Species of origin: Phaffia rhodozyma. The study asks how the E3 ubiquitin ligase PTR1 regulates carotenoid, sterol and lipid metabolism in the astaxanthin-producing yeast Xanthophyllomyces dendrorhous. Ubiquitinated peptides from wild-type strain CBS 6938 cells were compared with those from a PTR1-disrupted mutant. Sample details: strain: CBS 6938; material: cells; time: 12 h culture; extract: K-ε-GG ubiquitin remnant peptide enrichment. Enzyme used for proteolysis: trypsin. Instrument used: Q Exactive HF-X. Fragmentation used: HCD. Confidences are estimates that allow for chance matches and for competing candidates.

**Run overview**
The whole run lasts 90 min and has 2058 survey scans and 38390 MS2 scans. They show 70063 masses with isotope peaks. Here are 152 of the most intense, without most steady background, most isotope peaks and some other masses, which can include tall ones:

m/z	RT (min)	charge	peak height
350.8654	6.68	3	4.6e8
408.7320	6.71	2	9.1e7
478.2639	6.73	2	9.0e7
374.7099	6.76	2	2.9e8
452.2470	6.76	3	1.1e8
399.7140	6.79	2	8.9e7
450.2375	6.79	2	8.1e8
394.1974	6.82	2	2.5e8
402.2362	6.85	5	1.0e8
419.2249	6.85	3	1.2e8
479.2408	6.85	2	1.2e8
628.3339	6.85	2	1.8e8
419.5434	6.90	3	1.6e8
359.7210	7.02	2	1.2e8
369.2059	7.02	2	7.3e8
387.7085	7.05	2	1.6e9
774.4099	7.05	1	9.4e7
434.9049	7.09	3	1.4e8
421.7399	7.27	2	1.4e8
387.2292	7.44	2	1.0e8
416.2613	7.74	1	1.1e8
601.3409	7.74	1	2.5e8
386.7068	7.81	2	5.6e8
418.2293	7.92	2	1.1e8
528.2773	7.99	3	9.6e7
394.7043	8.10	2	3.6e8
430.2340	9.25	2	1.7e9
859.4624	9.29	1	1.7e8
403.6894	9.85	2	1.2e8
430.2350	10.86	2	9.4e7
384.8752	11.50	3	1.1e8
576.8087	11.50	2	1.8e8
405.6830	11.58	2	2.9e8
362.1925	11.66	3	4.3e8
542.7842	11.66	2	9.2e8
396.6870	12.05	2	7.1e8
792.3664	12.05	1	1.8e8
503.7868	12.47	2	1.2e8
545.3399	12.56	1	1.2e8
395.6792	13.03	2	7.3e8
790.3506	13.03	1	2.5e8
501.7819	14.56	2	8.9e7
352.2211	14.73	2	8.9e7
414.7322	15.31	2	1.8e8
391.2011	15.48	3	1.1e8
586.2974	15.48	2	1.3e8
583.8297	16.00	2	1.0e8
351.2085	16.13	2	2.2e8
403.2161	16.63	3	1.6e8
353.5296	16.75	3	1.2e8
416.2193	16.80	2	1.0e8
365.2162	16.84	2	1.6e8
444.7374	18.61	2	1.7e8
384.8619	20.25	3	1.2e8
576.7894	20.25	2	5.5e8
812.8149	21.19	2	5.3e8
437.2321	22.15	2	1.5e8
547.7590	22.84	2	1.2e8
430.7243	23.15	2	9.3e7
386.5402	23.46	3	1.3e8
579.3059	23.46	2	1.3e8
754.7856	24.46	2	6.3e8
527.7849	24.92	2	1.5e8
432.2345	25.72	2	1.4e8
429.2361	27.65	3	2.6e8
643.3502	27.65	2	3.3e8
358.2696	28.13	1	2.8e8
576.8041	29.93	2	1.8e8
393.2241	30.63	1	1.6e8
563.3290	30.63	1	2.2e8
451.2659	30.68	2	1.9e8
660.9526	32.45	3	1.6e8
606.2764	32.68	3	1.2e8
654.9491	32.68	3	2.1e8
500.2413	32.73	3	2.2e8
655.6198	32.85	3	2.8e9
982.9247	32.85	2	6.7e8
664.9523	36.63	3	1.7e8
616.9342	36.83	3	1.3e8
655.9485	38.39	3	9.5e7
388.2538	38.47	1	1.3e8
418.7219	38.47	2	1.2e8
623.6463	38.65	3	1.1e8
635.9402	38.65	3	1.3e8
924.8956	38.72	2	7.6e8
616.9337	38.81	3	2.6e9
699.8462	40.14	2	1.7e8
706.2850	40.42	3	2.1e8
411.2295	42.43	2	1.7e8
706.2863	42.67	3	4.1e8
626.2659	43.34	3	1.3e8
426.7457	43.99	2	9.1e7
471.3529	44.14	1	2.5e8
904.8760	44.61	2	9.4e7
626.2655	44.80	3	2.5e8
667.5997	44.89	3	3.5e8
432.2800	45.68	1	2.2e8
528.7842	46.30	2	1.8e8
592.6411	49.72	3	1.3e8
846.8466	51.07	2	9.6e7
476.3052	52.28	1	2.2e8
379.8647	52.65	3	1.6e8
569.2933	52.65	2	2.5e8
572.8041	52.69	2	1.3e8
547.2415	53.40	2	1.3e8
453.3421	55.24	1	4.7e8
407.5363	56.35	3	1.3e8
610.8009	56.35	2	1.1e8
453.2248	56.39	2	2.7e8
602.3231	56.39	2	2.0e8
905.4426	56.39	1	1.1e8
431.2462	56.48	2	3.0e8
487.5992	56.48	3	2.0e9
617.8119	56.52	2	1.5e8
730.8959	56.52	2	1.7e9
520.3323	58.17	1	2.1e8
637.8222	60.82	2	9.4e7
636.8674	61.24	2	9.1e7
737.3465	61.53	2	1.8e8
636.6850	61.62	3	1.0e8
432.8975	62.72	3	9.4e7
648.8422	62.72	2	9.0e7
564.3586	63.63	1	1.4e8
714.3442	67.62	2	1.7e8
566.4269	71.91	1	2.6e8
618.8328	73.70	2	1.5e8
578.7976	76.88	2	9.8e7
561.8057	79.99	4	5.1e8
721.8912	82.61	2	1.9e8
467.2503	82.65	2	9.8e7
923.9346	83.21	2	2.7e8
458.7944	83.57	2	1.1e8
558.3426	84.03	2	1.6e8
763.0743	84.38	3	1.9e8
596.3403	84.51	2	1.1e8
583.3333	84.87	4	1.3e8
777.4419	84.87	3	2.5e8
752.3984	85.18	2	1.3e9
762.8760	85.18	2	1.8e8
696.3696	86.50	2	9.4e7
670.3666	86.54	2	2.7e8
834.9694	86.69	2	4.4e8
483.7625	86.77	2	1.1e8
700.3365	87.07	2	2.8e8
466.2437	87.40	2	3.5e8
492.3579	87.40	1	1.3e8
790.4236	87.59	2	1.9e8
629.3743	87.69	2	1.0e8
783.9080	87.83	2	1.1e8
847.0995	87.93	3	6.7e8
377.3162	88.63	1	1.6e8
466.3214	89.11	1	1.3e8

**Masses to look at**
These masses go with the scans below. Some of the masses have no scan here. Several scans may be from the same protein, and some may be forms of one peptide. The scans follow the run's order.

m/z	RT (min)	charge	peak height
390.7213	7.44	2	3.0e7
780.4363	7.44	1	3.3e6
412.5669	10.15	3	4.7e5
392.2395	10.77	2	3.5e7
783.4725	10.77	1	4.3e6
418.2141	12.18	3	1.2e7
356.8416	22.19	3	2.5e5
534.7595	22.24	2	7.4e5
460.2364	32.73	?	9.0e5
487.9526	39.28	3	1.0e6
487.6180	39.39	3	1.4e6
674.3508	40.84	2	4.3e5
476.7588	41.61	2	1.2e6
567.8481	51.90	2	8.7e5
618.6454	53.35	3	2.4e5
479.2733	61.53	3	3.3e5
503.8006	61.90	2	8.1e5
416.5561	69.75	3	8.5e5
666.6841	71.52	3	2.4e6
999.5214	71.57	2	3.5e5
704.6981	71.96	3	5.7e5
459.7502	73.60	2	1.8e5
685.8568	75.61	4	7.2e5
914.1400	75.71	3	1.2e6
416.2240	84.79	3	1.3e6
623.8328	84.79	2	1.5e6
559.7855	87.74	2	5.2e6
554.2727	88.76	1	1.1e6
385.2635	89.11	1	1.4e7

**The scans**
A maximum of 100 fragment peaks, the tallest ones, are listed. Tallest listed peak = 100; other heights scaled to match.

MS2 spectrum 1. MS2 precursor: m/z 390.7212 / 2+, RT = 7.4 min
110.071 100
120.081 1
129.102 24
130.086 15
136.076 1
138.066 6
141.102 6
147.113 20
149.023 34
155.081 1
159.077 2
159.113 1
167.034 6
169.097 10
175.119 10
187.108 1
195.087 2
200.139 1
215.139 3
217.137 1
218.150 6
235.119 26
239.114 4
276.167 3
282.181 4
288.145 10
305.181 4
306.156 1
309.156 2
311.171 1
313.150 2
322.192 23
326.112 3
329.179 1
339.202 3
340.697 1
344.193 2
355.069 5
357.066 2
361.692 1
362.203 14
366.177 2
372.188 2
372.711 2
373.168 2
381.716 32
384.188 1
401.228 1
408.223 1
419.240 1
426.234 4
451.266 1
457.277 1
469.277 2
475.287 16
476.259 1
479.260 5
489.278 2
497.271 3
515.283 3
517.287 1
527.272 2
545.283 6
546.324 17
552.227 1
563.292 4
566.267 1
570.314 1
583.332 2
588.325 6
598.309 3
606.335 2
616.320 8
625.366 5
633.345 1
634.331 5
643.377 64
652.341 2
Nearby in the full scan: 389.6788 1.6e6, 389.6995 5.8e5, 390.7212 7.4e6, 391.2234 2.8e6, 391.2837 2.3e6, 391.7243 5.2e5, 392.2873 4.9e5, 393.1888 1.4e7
Assignments:
147.113,y1 +K
218.150,y2 +A
305.181,y3 +S
362.203,y4 +G
475.287,y5 +I
546.324,y6 +A
643.377,y7 +P
322.192,y7 2+
235.119,b2 +HP
306.156,b3 +A
419.240,b4 +I
476.259,b5 +G
563.292,b6 +S
634.331,b7 +A
129.102,y1-H2O
130.086,y1-NH3
200.139,y2-H2O
344.193,y4-H2O
457.277,y5-H2O
625.366,y7-H2O
288.145,b3-H2O
401.228,b4-H2O
545.283,b6-H2O
616.320,b7-H2O
606.335,a7
381.716,p-H2O 2+
141.102,int PA-CO
159.077,int SA
169.097,int PA
282.181,int PAI
329.179,int AIGS
339.202,int PAIG
426.234,int PAIGS
497.271,int PAIGSA
110.071,imm(H)
Ranked matches:
1. HPAIGSAK | firm, 99%

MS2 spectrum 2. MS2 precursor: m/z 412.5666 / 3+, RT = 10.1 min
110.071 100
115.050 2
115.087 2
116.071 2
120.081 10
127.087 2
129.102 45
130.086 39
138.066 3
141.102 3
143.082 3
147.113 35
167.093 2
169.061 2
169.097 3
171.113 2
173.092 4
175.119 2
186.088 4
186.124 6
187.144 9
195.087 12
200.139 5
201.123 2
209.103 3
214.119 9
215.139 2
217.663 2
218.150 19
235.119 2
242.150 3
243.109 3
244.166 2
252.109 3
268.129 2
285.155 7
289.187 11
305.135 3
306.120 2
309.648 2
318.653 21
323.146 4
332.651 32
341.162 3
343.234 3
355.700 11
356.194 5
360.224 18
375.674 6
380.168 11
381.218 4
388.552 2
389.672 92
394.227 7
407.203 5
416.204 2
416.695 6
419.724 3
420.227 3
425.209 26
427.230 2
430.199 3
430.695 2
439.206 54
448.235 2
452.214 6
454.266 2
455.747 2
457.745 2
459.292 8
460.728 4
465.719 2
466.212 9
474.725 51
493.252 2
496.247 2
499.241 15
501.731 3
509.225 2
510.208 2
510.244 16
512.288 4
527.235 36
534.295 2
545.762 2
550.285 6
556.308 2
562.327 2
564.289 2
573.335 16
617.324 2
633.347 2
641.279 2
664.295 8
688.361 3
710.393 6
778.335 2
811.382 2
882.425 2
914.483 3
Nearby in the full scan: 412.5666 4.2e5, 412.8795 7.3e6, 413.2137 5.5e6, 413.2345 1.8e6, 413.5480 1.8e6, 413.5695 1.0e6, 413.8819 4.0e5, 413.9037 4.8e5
Compared with scan 1, this peptide measures about 455.25 Da heavier. The peaks in common include that scan's b2, y1 and y2.
Assignments:
147.113,y1 +K
218.150,y2 +A
289.187,y3 +A
360.224,y4 +A
235.119,b2 +HP
129.102,y1-H2O
130.086,y1-NH3
200.139,y2-H2O
201.123,y2-NH3
214.119,int AAA
242.150,int AIG
110.071,imm(H)
Ranked matches:
1. HPAIGSAK[GG]AAAK | good, 90%

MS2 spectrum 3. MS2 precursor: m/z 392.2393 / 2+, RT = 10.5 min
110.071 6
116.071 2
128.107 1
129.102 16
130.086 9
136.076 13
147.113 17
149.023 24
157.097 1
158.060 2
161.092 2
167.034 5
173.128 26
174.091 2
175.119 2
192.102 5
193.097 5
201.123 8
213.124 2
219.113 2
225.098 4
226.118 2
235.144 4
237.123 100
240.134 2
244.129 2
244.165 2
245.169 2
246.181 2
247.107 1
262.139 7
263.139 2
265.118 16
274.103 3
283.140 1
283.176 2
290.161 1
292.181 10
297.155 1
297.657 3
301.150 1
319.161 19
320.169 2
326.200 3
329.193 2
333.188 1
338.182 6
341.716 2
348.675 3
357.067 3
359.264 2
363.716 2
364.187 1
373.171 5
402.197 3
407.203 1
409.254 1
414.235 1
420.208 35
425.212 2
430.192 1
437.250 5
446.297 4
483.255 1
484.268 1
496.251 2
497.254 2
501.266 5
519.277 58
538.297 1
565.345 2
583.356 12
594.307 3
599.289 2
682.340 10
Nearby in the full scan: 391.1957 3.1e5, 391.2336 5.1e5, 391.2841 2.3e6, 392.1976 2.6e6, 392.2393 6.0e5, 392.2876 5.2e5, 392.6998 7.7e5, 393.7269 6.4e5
Assignments:
147.113,y1 +K
246.181,y2 +V
359.264,y3 +L
446.297,y4 +S
583.356,y5 +H
292.181,y5 2+
341.716,y6 2+ +V
201.123,b2 +TV
338.182,b3 +H
425.212,b4 +S
538.297,b5 +L
129.102,y1-H2O
130.086,y1-NH3
565.345,y5-H2O
283.176,y5-H2O 2+
320.169,b3-H2O
407.203,b4-H2O
173.128,a2
437.250,int VHSL
110.071,imm(H)
Ranked matches:
1. TVHSLVK | firm, 99%
Probable second peptide in the scan: TYVTGDK/2 at m/z 392.20, with y2 262.139, b2 265.118, y3 319.161, b3 364.187, y4 420.208, y5 519.277, y6 682.340

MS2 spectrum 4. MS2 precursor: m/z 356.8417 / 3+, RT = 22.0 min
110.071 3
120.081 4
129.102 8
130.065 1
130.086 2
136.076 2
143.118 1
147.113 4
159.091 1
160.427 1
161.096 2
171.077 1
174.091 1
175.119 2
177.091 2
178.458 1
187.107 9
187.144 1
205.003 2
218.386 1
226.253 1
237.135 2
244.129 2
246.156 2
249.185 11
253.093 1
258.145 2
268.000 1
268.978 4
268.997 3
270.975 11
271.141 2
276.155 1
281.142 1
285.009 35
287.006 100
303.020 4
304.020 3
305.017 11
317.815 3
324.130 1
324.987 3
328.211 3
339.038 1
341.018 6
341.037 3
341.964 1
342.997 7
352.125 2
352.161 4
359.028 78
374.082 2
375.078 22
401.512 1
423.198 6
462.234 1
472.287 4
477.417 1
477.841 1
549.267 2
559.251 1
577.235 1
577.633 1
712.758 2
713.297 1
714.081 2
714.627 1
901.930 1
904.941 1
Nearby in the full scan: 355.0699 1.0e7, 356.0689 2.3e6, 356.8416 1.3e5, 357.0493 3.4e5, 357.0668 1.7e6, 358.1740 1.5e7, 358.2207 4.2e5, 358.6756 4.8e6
Assignments:
147.113,y1 +K
276.155,y2 +E
462.234,y3 +W
549.267,y4 +S
237.135,b2 +VH
352.161,b3 +D
423.198,b4 +A
129.102,y1-H2O
130.086,y1-NH3
258.145,y2-H2O
110.071,imm(H)
159.091,imm(W)
Ranked matches:
1. VHDAPSWEK | good, 90%

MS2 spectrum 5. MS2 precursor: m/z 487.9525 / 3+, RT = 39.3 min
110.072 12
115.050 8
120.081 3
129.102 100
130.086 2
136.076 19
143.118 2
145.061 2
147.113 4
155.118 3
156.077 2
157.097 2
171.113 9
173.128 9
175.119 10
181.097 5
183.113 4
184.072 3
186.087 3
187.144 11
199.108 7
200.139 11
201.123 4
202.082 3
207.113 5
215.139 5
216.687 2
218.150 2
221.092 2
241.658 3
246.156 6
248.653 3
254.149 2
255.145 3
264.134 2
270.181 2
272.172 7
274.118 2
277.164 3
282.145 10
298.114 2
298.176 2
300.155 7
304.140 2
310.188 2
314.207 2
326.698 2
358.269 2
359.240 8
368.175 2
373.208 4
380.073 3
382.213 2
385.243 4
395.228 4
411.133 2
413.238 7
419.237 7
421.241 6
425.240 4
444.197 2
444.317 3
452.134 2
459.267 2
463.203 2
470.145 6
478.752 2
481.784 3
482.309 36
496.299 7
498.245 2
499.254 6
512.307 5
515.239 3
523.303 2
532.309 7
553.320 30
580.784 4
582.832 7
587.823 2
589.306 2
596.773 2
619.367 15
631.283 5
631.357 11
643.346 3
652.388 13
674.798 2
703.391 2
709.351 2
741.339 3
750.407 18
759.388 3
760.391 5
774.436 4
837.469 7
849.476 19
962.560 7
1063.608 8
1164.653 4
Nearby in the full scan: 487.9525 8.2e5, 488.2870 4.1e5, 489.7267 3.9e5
Assignments:
175.119,y1 +R
272.172,y2 +P
482.309,y4 +PL
241.658,y4 2+
619.367,y5 +H
310.188,y5 2+
750.407,y6 +M
849.476,y7 +V
425.240,y7 2+
962.560,y8 +I
481.784,y8 2+
1063.608,y9 +T
532.309,y9 2+
1164.653,y10 +T
582.832,y10 2+
631.357,y11 2+ +P
421.241,y11 3+
200.139,b2 +AK
255.145,y2-NH3
523.303,y9-H2O 2+
183.113,b2-NH3
298.176,b6-NH3 2+
282.145,int PTT-H2O
300.155,int PTT
314.207,int TIV
368.175,int VMH
413.238,int PTTI
512.307,int PTTIV
643.346,int PTTIVM
110.072,imm(H)
Ranked matches:
1. AKPTTIVMHPLPR with an M+1 precursor | firm, 99%

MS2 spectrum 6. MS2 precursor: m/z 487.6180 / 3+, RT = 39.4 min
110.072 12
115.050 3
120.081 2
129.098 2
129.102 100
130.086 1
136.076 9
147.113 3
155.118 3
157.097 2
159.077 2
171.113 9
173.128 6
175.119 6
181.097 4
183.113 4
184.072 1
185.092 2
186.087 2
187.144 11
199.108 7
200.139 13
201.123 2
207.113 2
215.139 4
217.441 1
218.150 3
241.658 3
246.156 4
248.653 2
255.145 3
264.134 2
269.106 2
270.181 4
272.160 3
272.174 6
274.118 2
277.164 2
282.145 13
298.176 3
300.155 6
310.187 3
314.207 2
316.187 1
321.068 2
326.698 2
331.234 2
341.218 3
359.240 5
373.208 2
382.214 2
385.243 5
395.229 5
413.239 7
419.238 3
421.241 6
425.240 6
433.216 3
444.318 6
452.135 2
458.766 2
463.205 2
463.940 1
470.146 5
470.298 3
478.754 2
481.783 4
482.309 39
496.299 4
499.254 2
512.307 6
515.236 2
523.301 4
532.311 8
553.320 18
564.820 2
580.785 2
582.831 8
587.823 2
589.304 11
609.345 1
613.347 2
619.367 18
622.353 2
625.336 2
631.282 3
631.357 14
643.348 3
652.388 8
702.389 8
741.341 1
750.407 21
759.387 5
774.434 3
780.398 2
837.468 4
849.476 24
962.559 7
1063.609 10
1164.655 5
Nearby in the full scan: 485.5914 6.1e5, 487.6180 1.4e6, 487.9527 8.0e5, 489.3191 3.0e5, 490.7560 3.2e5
Assignments:
175.119,y1 +R
272.174,y2 +P
482.309,y4 +PL
241.658,y4 2+
619.367,y5 +H
310.187,y5 2+
750.407,y6 +M
849.476,y7 +V
425.240,y7 2+
962.559,y8 +I
481.783,y8 2+
1063.609,y9 +T
532.311,y9 2+
1164.655,y10 +T
582.831,y10 2+
631.357,y11 2+ +P
421.241,y11 3+
463.940,y12 3+ +K
200.139,b2 +AK
255.145,y2-NH3
523.301,y9-H2O 2+
622.353,y11-H2O 2+
183.113,b2-NH3
298.176,b6-NH3 2+
282.145,int PTT-H2O
300.155,int PTT
314.207,int TIV
316.187,int TTI
413.239,int PTTI
512.307,int PTTIV
643.348,int PTTIVM
110.072,imm(H)
Ranked matches:
1. AKPTTIVMHPLPR | firm, 99%

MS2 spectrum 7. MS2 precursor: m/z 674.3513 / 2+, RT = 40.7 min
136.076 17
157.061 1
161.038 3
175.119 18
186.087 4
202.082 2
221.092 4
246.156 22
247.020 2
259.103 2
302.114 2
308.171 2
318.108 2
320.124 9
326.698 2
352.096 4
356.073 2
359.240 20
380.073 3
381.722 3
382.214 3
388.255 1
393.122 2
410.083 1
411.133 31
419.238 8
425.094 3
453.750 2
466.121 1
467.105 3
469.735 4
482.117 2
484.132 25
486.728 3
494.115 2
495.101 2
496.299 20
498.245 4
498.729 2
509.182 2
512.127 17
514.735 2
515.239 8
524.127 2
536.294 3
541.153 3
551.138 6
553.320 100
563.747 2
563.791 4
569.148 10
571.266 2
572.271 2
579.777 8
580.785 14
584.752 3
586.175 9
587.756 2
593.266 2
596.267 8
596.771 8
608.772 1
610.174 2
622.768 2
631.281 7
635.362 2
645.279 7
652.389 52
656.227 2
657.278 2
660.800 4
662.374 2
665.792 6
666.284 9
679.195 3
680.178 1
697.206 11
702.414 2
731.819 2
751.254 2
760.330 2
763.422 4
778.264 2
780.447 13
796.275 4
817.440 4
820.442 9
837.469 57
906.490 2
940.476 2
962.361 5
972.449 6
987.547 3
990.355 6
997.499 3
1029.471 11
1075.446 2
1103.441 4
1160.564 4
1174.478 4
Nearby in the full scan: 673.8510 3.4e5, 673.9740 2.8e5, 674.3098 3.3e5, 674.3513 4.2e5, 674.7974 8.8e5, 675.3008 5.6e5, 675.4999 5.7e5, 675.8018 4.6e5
Assignments:
388.255,y3 +QLK
702.414,y6 +SQV
817.440,y7 +D
987.547,y9 +GI
202.082,b2 +SN
259.103,b3 +G
645.279,b7
Ranked matches:
1. SNGTGIDSQVQLK with an M+1 precursor | speculative, 30%
2. other | fair, 70%

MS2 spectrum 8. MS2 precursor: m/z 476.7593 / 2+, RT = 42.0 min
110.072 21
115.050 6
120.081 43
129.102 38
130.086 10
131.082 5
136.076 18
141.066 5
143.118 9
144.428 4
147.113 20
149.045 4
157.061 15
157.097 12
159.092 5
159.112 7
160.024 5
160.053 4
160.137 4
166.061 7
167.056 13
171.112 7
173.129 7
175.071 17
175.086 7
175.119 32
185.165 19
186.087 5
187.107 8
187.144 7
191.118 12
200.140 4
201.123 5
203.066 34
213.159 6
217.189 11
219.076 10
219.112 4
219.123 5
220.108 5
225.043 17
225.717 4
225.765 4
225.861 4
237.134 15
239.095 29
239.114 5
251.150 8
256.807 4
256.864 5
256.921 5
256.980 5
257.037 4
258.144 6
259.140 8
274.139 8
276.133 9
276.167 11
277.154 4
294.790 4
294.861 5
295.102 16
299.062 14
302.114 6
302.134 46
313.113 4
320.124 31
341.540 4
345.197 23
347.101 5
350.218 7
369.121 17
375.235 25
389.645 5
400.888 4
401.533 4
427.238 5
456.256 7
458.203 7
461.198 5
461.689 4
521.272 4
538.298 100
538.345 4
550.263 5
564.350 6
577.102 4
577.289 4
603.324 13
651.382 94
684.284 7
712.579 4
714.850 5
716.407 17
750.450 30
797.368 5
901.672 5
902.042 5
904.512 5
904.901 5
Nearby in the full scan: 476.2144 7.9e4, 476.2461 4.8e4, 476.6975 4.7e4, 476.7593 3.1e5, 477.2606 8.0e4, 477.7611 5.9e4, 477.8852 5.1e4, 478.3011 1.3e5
Assignments:
175.119,y1 +R
276.167,y2 +T
375.235,y3 +V
538.298,y4 +Y
651.382,y5 +L
750.450,y6 +V
203.066,b2 +SD
302.134,b3 +V
259.140,y2-NH3
521.272,y4-NH3
175.071,a2
274.139,a3
136.076,imm(Y)
Ranked matches:
1. SDVLYVTR | firm, 99%

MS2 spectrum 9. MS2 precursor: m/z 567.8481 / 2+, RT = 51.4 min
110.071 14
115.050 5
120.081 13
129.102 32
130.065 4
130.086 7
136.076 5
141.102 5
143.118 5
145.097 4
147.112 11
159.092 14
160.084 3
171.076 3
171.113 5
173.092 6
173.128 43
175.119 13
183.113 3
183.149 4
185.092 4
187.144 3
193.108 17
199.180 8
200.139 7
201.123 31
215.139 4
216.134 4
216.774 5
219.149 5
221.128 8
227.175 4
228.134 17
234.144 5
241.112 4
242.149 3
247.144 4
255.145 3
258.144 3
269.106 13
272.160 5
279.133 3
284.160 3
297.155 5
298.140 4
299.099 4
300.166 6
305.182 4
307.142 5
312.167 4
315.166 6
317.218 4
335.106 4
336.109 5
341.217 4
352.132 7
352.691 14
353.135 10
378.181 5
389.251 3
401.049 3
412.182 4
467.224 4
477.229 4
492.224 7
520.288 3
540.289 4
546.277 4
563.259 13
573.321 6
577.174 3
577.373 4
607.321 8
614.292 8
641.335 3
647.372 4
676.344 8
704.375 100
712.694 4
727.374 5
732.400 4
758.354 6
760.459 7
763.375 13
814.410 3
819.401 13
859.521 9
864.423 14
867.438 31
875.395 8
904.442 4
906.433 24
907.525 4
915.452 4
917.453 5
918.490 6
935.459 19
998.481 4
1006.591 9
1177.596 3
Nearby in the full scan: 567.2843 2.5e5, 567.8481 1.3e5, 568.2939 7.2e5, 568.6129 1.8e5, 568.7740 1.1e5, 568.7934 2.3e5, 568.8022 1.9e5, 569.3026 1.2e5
Assignments:
147.112,y1 +K
305.182,y3 +SA
647.372,y6 +QTL
760.459,y7 +I
859.521,y8 +V
1006.591,y9 +F
129.102,y1-H2O
130.086,y1-NH3
200.139,y2-H2O
201.123,y2-NH3
120.081,imm(F)
Ranked matches:
1. KFVIQTLSAK | good, 90%
Probable second peptide in the scan: SLATSLANC[Carbamidomethyl]AK/2 at m/z 568.30, with b3 272.160, y3 378.181, y4 492.224, y5 563.259, b6 573.321, y6 676.344, y7 763.375, y8 864.423, y9 935.459

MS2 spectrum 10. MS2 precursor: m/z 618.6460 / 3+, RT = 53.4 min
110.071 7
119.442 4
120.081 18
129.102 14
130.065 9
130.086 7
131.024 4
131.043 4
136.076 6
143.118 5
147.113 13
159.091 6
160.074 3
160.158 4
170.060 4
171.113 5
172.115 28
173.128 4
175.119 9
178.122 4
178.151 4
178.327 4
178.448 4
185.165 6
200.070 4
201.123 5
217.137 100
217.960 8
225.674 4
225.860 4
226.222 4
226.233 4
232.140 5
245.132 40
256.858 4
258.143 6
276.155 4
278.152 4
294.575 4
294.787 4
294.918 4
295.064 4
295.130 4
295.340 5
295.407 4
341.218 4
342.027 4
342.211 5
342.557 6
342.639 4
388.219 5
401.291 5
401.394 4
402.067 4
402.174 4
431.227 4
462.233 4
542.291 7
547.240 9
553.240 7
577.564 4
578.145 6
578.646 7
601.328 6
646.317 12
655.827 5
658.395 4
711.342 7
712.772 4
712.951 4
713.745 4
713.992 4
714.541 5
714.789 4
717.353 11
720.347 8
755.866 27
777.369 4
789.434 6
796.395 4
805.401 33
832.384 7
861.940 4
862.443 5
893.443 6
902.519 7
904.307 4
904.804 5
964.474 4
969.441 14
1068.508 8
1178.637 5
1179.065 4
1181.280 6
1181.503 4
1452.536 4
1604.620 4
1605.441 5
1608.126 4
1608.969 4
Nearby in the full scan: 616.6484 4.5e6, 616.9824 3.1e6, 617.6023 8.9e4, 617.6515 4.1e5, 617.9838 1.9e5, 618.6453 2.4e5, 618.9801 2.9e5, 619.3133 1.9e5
Relative to scan 4, this peptide measures about 785.41 Da heavier. Shared peaks include that scan's y1, y2 and y3.
Assignments:
147.113,y1 +K
276.155,y2 +E
462.233,y3 +W
646.317,y5 +PS
717.353,y6 +A
832.384,y7 +D
969.441,y8 +H
1068.508,y9 +V
655.827,y10 2+ +K[GG]
720.347,y11 2+ +E
755.866,y12 2+ +A
805.401,y13 2+ +V
861.940,y14 2+ +I
245.132,b2 +MI
129.102,y1-H2O
130.086,y1-NH3
258.143,y2-H2O
711.342,y11-H2O 2+
796.395,y13-H2O 2+
217.137,a2
143.118,int VA-CO
171.113,int VA
342.211,int K[GG]V
542.291,int VAEK[GG]
110.071,imm(H)
159.091,imm(W)
862.443,y14 2+ iso1
Ranked matches:
1. MIVAEK[GG]VHDAPSWEK | firm, 99%

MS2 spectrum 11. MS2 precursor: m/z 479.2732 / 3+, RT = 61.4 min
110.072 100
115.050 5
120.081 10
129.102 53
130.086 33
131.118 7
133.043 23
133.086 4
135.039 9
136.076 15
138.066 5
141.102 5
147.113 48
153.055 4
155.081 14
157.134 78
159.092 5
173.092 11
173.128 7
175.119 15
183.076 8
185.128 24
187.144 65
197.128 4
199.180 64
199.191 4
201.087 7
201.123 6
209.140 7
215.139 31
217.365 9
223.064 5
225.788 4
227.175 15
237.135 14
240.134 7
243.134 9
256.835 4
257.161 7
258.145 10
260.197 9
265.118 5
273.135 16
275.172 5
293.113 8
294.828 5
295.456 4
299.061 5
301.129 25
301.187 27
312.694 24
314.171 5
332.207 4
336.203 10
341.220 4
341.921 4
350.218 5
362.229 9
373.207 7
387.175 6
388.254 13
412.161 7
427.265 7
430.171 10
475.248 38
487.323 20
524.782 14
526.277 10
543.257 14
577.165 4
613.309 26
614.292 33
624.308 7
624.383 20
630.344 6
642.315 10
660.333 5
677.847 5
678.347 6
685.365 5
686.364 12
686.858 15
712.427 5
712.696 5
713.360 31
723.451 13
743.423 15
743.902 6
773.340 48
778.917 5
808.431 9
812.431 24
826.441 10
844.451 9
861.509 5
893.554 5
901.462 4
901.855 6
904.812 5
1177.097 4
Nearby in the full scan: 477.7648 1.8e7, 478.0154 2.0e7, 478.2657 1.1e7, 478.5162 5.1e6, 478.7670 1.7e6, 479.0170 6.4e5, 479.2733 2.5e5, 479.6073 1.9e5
Assignments:
147.113,y1 +K
275.172,y2 +Q
388.254,y3 +L
487.323,y4 +V
624.383,y5 +H
312.694,y5 2+
723.451,y6 +V
362.229,y6 2+
893.554,y8 +AV
301.129,b2 +HY
430.171,b3 +E
543.257,b4 +L
614.292,b5 +A
713.360,b6 +V
812.431,b7 +V
475.248,b8 2+ +H
524.782,b9 2+ +V
129.102,y1-H2O
130.086,y1-NH3
257.161,y2-H2O
258.145,y2-NH3
412.161,b3-H2O
273.135,a2
685.365,a6
314.171,int ELA
336.203,int VVH
341.220,int VLQ
350.218,int HVL
110.072,imm(H)
136.076,imm(Y)
Ranked matches:
1. HYELAVVHVLQK | firm, 99%

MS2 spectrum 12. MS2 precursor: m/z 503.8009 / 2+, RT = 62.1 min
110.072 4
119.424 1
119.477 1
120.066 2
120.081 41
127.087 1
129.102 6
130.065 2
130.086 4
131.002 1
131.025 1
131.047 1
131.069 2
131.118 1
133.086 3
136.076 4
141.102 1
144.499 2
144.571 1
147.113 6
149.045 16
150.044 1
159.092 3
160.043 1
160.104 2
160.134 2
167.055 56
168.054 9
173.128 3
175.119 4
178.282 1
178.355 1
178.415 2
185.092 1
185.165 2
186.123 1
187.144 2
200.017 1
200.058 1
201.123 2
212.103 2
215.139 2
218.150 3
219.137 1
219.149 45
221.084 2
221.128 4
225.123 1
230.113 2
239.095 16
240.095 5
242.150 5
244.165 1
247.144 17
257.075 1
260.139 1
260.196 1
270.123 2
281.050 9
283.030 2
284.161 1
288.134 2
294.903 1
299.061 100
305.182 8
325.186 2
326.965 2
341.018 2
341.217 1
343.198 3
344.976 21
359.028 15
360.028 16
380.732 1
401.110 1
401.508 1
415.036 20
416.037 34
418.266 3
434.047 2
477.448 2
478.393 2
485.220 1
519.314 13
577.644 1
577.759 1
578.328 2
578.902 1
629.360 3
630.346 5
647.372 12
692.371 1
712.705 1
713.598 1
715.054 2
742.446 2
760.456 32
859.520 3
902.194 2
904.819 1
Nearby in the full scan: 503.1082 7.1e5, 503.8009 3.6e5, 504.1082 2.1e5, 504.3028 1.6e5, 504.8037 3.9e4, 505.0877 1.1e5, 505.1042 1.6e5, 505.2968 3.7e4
Compared with scan 9, the neutral mass is about 128.09 Da lighter. Recurring here: that scan's y1, y3, y6, y7 and y8.
Assignments:
147.113,y1 +K
218.150,y2 +A
305.182,y3 +S
418.266,y4 +L
519.314,y5 +T
647.372,y6 +Q
760.456,y7 +I
380.732,y7 2+
859.520,y8 +V
247.144,b2 +FV
129.102,y1-H2O
130.086,y1-NH3
201.123,y2-NH3
629.360,y6-H2O
630.346,y6-NH3
742.446,y7-H2O
219.149,a2
325.186,int IQT-H2O
341.217,int VIQ
343.198,int IQT
120.081,imm(F)
Ranked matches:
1. FVIQTLSAK | firm, 99%

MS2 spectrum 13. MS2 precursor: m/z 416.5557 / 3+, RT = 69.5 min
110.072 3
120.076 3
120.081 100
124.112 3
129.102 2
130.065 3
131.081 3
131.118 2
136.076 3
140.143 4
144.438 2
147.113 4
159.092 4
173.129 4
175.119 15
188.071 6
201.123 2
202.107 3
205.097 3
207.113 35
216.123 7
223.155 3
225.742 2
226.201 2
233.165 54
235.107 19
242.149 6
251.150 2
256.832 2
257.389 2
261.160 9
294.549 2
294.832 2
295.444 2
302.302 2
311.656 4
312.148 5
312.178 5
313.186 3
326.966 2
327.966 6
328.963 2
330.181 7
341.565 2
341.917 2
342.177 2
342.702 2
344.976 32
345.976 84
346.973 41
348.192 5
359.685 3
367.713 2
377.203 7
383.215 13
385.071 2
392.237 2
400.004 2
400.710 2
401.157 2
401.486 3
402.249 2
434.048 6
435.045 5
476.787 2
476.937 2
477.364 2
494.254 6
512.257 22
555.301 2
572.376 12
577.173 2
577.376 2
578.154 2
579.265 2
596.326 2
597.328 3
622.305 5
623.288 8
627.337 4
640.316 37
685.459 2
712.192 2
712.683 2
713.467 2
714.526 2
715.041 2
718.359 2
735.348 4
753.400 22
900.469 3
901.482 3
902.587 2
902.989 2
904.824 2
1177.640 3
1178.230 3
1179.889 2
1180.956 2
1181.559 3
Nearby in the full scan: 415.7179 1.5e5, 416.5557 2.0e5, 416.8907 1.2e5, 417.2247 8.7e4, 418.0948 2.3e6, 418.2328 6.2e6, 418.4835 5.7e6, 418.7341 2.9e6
Assignments:
175.119,y1 +R
312.178,y2 +H
383.215,y3 +A
512.257,y4 +E
640.316,y5 +Q
753.400,y6 +I
377.203,y6 2+
900.469,y7 +F
494.254,y8 2+ +S
261.160,b2 +FL
348.192,b3 +S
622.305,y5-H2O
623.288,y5-NH3
311.656,y5-H2O 2+
312.148,y5-NH3 2+
330.181,b3-H2O
233.165,a2
173.129,int LS-CO
201.123,int LS
207.113,int SF-CO
235.107,int SF
242.149,int IQ
110.072,imm(H)
120.081,imm(F)
Ranked matches:
1. FLSFIQEAHR | firm, 99%

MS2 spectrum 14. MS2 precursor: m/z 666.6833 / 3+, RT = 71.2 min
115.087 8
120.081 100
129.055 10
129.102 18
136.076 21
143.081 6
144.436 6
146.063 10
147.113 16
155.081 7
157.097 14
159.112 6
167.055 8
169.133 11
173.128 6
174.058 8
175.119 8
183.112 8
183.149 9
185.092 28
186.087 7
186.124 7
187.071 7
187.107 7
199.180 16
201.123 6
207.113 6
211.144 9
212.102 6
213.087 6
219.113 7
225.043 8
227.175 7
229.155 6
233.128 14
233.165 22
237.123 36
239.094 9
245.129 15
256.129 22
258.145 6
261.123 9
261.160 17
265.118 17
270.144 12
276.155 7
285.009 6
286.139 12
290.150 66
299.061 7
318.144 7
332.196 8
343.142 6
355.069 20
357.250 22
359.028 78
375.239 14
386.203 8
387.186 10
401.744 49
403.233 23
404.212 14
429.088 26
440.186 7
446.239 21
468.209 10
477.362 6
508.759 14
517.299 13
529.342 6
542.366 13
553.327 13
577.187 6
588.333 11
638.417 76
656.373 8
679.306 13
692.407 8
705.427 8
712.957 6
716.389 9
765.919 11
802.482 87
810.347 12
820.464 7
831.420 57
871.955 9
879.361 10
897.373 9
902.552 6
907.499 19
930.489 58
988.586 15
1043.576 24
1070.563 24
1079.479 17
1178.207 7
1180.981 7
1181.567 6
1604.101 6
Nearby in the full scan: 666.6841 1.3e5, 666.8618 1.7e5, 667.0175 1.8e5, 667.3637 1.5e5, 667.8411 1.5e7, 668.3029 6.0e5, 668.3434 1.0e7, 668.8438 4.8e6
Assignments:
147.113,y1 +K
357.250,y3 +PL
542.366,y5 +GK
705.427,y6 +Y
802.482,y7 +P
401.744,y7 2+
988.586,y9 +SV
765.919,y14 2+
871.955,y16 2+ +PD
185.092,b2 +SP
256.129,b3 +A
468.209,b5 +PD
679.306,b7 +PN
810.347,b8 +M
897.373,b9 +S
129.102,y1-H2O
879.361,b9-H2O
1079.479,b11-H2O
157.097,a2
318.144,int PYG
343.142,int PNM
446.239,int PYGK
656.373,int PYGKPL
136.076,imm(Y)
Ranked matches:
1. SPAPDPNMSLSVPYGKPLK | firm, 99%
Probable second peptide in the scan: AAFLVDQAIQEK/2 at m/z 666.86, with b2 143.081, y2 276.155, b3 290.150, b4 403.233, y3 404.212, y4 517.299, y5 588.333, y6 716.389, y7 831.420, y8 930.489, y9 1043.576

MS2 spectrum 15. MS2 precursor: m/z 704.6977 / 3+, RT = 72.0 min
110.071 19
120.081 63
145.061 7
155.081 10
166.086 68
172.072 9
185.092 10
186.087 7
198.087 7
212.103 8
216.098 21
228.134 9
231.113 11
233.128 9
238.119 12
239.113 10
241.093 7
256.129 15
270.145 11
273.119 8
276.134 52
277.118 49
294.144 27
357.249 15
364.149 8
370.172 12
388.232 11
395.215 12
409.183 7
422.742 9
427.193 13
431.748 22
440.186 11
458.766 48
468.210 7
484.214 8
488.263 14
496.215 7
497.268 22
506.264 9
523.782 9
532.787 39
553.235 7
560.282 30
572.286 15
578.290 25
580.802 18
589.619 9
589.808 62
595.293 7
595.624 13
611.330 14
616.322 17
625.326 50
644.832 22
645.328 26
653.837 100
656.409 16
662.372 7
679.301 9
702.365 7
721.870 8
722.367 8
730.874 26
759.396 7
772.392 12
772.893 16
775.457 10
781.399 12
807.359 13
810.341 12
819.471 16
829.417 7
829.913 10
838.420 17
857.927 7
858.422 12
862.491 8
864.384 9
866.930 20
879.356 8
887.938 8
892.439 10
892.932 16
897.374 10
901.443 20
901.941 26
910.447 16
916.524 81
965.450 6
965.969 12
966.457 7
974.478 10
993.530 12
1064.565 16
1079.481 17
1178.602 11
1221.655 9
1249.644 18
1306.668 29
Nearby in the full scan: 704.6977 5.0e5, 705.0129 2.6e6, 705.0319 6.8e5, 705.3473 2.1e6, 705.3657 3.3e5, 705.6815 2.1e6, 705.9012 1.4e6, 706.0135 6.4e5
Against scan 14, this peptide measures about 114.04 Da heavier. The peaks in common include scan 14's b2, b3, b5, b7, b8, b9 and y3. Shifted by that mass, divided by the ion's charge: scan 14's y5 to 656.409, y6 to 819.471, y7 to 916.524, y7 2+ to 458.766.
Assignments:
357.249,y3 +PLK
656.409,y5 +GK[GG]
819.471,y6 +Y
916.524,y7 +P
458.766,y7 2+
185.092,b2 +SP
256.129,b3 +A
468.210,b5 +PD
679.301,b7 +PN
810.341,b8 +M
897.374,b9 +S
238.119,b3-H2O
1079.481,b11-H2O
974.478,b18-H2O 2+
228.134,a3
Ranked matches:
1. SPAPDPNMSLSVPYGK[GG]PLK | good, 85%
2. SPAPDPNMSLSVPYGKPLK[GG] | speculative, 15%

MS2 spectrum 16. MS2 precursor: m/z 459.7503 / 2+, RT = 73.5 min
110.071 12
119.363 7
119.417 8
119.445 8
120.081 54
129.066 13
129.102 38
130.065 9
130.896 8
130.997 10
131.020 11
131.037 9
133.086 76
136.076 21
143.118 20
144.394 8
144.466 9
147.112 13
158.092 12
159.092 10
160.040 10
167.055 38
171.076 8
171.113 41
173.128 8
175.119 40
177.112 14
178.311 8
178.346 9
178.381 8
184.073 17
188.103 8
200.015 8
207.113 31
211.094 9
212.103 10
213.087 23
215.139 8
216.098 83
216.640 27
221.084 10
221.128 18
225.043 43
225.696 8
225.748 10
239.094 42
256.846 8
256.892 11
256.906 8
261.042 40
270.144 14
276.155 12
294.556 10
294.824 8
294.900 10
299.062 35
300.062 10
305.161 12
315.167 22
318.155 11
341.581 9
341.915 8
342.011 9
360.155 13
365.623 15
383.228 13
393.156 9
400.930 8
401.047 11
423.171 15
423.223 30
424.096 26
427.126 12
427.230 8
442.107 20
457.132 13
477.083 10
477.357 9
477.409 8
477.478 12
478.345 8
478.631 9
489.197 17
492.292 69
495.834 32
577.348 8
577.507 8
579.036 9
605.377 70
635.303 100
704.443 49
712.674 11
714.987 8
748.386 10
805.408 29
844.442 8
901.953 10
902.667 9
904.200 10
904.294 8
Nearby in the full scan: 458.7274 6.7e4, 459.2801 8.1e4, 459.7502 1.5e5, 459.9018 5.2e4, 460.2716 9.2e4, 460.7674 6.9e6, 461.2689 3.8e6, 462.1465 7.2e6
Assignments:
147.112,y1 +K
276.155,y2 +E
423.223,y3 +F
635.303,y5 +PD
318.155,y5 2+
748.386,y6 +L
805.408,y7 +G
171.113,b2 +LG
129.102,y1-H2O
143.118,a2
120.081,imm(F)
Ranked matches:
1. LGLPDFEK | good, 85%
2. other | speculative, 15%

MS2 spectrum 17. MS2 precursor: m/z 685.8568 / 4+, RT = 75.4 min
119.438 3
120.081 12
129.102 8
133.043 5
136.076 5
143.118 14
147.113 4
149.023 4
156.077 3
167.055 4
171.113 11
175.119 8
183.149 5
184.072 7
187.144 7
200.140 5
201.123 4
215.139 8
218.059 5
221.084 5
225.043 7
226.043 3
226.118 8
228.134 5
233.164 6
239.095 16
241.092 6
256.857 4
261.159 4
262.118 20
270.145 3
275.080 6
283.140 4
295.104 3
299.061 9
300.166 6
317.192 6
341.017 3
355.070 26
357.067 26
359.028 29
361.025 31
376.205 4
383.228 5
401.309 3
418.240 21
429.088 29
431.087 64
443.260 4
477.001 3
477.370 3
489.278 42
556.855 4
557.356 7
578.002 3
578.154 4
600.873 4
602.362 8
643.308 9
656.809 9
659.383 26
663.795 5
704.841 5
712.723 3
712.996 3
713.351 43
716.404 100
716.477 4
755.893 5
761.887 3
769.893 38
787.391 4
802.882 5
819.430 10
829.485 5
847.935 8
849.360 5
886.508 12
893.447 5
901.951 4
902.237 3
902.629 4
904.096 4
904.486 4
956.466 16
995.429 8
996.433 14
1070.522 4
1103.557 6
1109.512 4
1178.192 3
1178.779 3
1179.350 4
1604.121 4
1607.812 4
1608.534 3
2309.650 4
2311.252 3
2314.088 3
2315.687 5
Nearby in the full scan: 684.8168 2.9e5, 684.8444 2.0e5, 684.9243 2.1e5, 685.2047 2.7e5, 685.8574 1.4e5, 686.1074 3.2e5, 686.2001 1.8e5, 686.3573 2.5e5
Assignments:
175.119,y1 +R
317.192,y3 +AA
418.240,y4 +T
489.278,y5 +A
602.362,y6 +I
659.383,y7 +G
716.404,y8 +G
829.485,y9 +I
886.508,y10 +G
1103.557,y12 +GC[Carbamidomethyl]
300.166,b2 +GK[GG]
656.809,b11 2+
713.351,b12 2+ +I
769.893,b13 2+ +I
819.430,b14 2+ +V
847.935,b15 2+ +G
956.466,b17 2+ +C[Carbamidomethyl]G
283.140,b2-NH3
704.841,b12-NH3 2+
228.134,int GIG
270.145,int PTA
275.080,int GC[Carbamidomethyl]G
383.228,int PTAI
133.043,imm(C(cam))
Ranked matches:
1. GK[GG]EQDQDKPTAIIVGC[Carbamidomethyl]GIGGIATAAR | firm, 98%

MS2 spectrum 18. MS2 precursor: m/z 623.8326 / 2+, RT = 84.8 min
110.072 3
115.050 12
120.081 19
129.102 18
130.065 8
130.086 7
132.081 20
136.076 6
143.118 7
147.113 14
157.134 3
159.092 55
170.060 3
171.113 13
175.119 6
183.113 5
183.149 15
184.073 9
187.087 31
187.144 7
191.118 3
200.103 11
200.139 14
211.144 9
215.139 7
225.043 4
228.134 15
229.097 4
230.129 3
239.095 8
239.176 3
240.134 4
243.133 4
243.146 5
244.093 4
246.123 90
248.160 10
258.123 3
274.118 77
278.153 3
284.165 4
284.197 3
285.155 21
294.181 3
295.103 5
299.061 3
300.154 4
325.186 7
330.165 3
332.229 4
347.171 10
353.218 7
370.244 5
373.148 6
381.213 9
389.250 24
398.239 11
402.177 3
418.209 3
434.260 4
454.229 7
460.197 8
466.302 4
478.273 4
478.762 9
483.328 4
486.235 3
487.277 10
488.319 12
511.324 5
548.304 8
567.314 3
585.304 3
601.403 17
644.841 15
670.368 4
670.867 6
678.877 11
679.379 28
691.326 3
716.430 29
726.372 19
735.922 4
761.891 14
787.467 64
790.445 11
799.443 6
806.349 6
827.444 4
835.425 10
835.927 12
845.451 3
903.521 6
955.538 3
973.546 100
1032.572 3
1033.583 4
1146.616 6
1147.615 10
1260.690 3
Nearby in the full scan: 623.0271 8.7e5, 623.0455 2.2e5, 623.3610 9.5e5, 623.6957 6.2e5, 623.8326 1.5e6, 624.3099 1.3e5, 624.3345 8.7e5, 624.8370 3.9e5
Assignments:
147.113,y1 +K
332.229,y3 +GK
389.250,y4 +G
488.319,y5 +V
601.403,y6 +L
716.430,y7 +D
787.467,y8 +A
973.546,y9 +W
487.277,y9 2+
274.118,b2 +SW
460.197,b3 +W
129.102,y1-H2O
130.086,y1-NH3
955.538,y9-H2O
478.273,y9-H2O 2+
478.762,y9-NH3 2+
246.123,a2
115.050,int GG
230.129,int WA-CO
243.146,int GGK
258.123,int WA
300.154,int ADL
373.148,int WAD
486.235,int WADL
159.092,imm(W)
Ranked matches:
1. SWWADLVGGKK | firm, 99%

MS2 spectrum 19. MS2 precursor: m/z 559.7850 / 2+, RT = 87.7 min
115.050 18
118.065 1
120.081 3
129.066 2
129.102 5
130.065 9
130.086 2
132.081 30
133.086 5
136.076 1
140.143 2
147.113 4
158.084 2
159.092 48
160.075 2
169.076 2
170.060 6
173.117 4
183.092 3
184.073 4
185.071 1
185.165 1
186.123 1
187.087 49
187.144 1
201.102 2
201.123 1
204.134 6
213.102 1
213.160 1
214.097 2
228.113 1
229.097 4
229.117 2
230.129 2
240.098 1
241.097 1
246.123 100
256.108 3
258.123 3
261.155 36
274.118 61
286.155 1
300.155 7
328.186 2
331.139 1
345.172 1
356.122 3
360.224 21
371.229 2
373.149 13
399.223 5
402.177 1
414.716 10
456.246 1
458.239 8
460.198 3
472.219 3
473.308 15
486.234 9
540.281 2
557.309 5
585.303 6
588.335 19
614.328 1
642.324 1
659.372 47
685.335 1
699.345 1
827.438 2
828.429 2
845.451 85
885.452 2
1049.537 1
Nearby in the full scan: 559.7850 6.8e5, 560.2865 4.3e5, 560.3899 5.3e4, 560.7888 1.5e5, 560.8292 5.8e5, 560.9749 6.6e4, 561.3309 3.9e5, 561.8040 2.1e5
Relative to scan 18, the neutral mass is about 128.10 Da lighter. Recurring here: that scan's b2, b3 and y1. Moved by the same mass: scan 18's y3 to 204.134 (y2 here), y4 to 261.155 (y3 here), y5 to 360.224 (y4 here), y6 to 473.308 (y5 here), y7 to 588.335 (y6 here).
Assignments:
147.113,y1 +K
204.134,y2 +G
261.155,y3 +G
360.224,y4 +V
473.308,y5 +L
588.335,y6 +D
659.372,y7 +A
845.451,y8 +W
274.118,b2 +SW
460.198,b3 +W
129.102,y1-H2O
130.086,y1-NH3
186.123,y2-H2O
286.155,y6-NH3 2+
827.438,y8-H2O
828.429,y8-NH3
414.716,y8-NH3 2+
256.108,b2-H2O
246.123,a2
115.050,int GG
185.165,int LV-CO
201.123,int DL-CO
213.160,int LV
229.117,int DL
230.129,int WA-CO
258.123,int WA
300.155,int ADL
328.186,int DLV
373.149,int WAD
399.223,int ADLV
486.234,int WADL
159.092,imm(W)
Ranked matches:
1. SWWADLVGGK | firm, 99%

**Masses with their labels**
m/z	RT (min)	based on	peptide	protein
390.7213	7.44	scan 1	HPAIGSAK	Ammonium-dependent carbamoyl phosphate synthetase (A0A0F7SR08)
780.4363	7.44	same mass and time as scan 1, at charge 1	HPAIGSAK	Ammonium-dependent carbamoyl phosphate synthetase (A0A0F7SR08)
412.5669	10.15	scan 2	HPAIGSAK[GG]AAAK	Ammonium-dependent carbamoyl phosphate synthetase (A0A0F7SR08)
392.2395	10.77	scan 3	TVHSLVK	Ammonium-dependent carbamoyl phosphate synthetase (A0A0F7SR08)
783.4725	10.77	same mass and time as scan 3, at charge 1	TVHSLVK	Ammonium-dependent carbamoyl phosphate synthetase (A0A0F7SR08)
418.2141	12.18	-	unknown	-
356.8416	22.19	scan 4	VHDAPSWEK	Phytoene desaturase (A0A0F7SU58)
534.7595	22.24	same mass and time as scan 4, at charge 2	VHDAPSWEK	Phytoene desaturase (A0A0F7SU58)
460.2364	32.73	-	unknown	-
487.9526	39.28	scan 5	AKPTTIVMHPLPR with an M+1 precursor	Ammonium-dependent carbamoyl phosphate synthetase (A0A0F7SR08)
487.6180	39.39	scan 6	AKPTTIVMHPLPR	Ammonium-dependent carbamoyl phosphate synthetase (A0A0F7SR08)
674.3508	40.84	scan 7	SNGTGIDSQVQLK with an M+1 precursor (only a guess)	Phytoene desaturase (A0A0F7SU58), if the peptide is right
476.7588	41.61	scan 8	SDVLYVTR	Ammonium-dependent carbamoyl phosphate synthetase (A0A0F7SR08)
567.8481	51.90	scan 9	KFVIQTLSAK	Phytoene desaturase (A0A0F7SU58)
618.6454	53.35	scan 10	MIVAEK[GG]VHDAPSWEK	Phytoene desaturase (A0A0F7SU58)
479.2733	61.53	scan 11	HYELAVVHVLQK	Phytoene desaturase (A0A0F7SU58)
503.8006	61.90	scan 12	FVIQTLSAK	Phytoene desaturase (A0A0F7SU58)
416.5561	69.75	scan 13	FLSFIQEAHR	Phytoene desaturase (A0A0F7SU58)
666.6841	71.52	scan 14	SPAPDPNMSLSVPYGKPLK	Phytoene desaturase (A0A0F7SU58)
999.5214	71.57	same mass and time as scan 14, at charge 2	SPAPDPNMSLSVPYGKPLK	Phytoene desaturase (A0A0F7SU58)
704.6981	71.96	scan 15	SPAPDPNMSLSVPYGK[GG]PLK (site uncertain)	Phytoene desaturase (A0A0F7SU58)
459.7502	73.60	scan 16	LGLPDFEK	Phytoene desaturase (A0A0F7SU58)
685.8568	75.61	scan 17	GK[GG]EQDQDKPTAIIVGC[Carbamidomethyl]GIGGIATAAR	Phytoene desaturase (A0A0F7SU58)
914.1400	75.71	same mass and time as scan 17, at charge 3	GK[GG]EQDQDKPTAIIVGC[Carbamidomethyl]GIGGIATAAR	Phytoene desaturase (A0A0F7SU58)
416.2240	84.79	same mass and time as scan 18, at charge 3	SWWADLVGGKK	Phytoene desaturase (A0A0F7SU58)
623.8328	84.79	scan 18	SWWADLVGGKK	Phytoene desaturase (A0A0F7SU58)
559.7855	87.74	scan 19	SWWADLVGGK	Phytoene desaturase (A0A0F7SU58)
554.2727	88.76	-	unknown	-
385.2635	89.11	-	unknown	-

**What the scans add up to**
- Scans 1, 2, 3, 5, 6 and 8: 5 peptides of Ammonium-dependent carbamoyl phosphate synthetase (A0A0F7SR08, Phaffia rhodozyma). These scans cover residues 2137-2148, 2198-2204, 2251-2258 and 2287-2299 of its 2335 residues.
- Scans 4, 9, 10, 11, 12, 13, 14, 15, 16, 17, 18 and 19: 11 peptides of Phytoene desaturase (A0A0F7SU58, Phaffia rhodozyma). These scans cover residues 2-27, 130-151, 316-326, 423-455 and 523-541 of its 582 residues. Scan 7 may belong here too.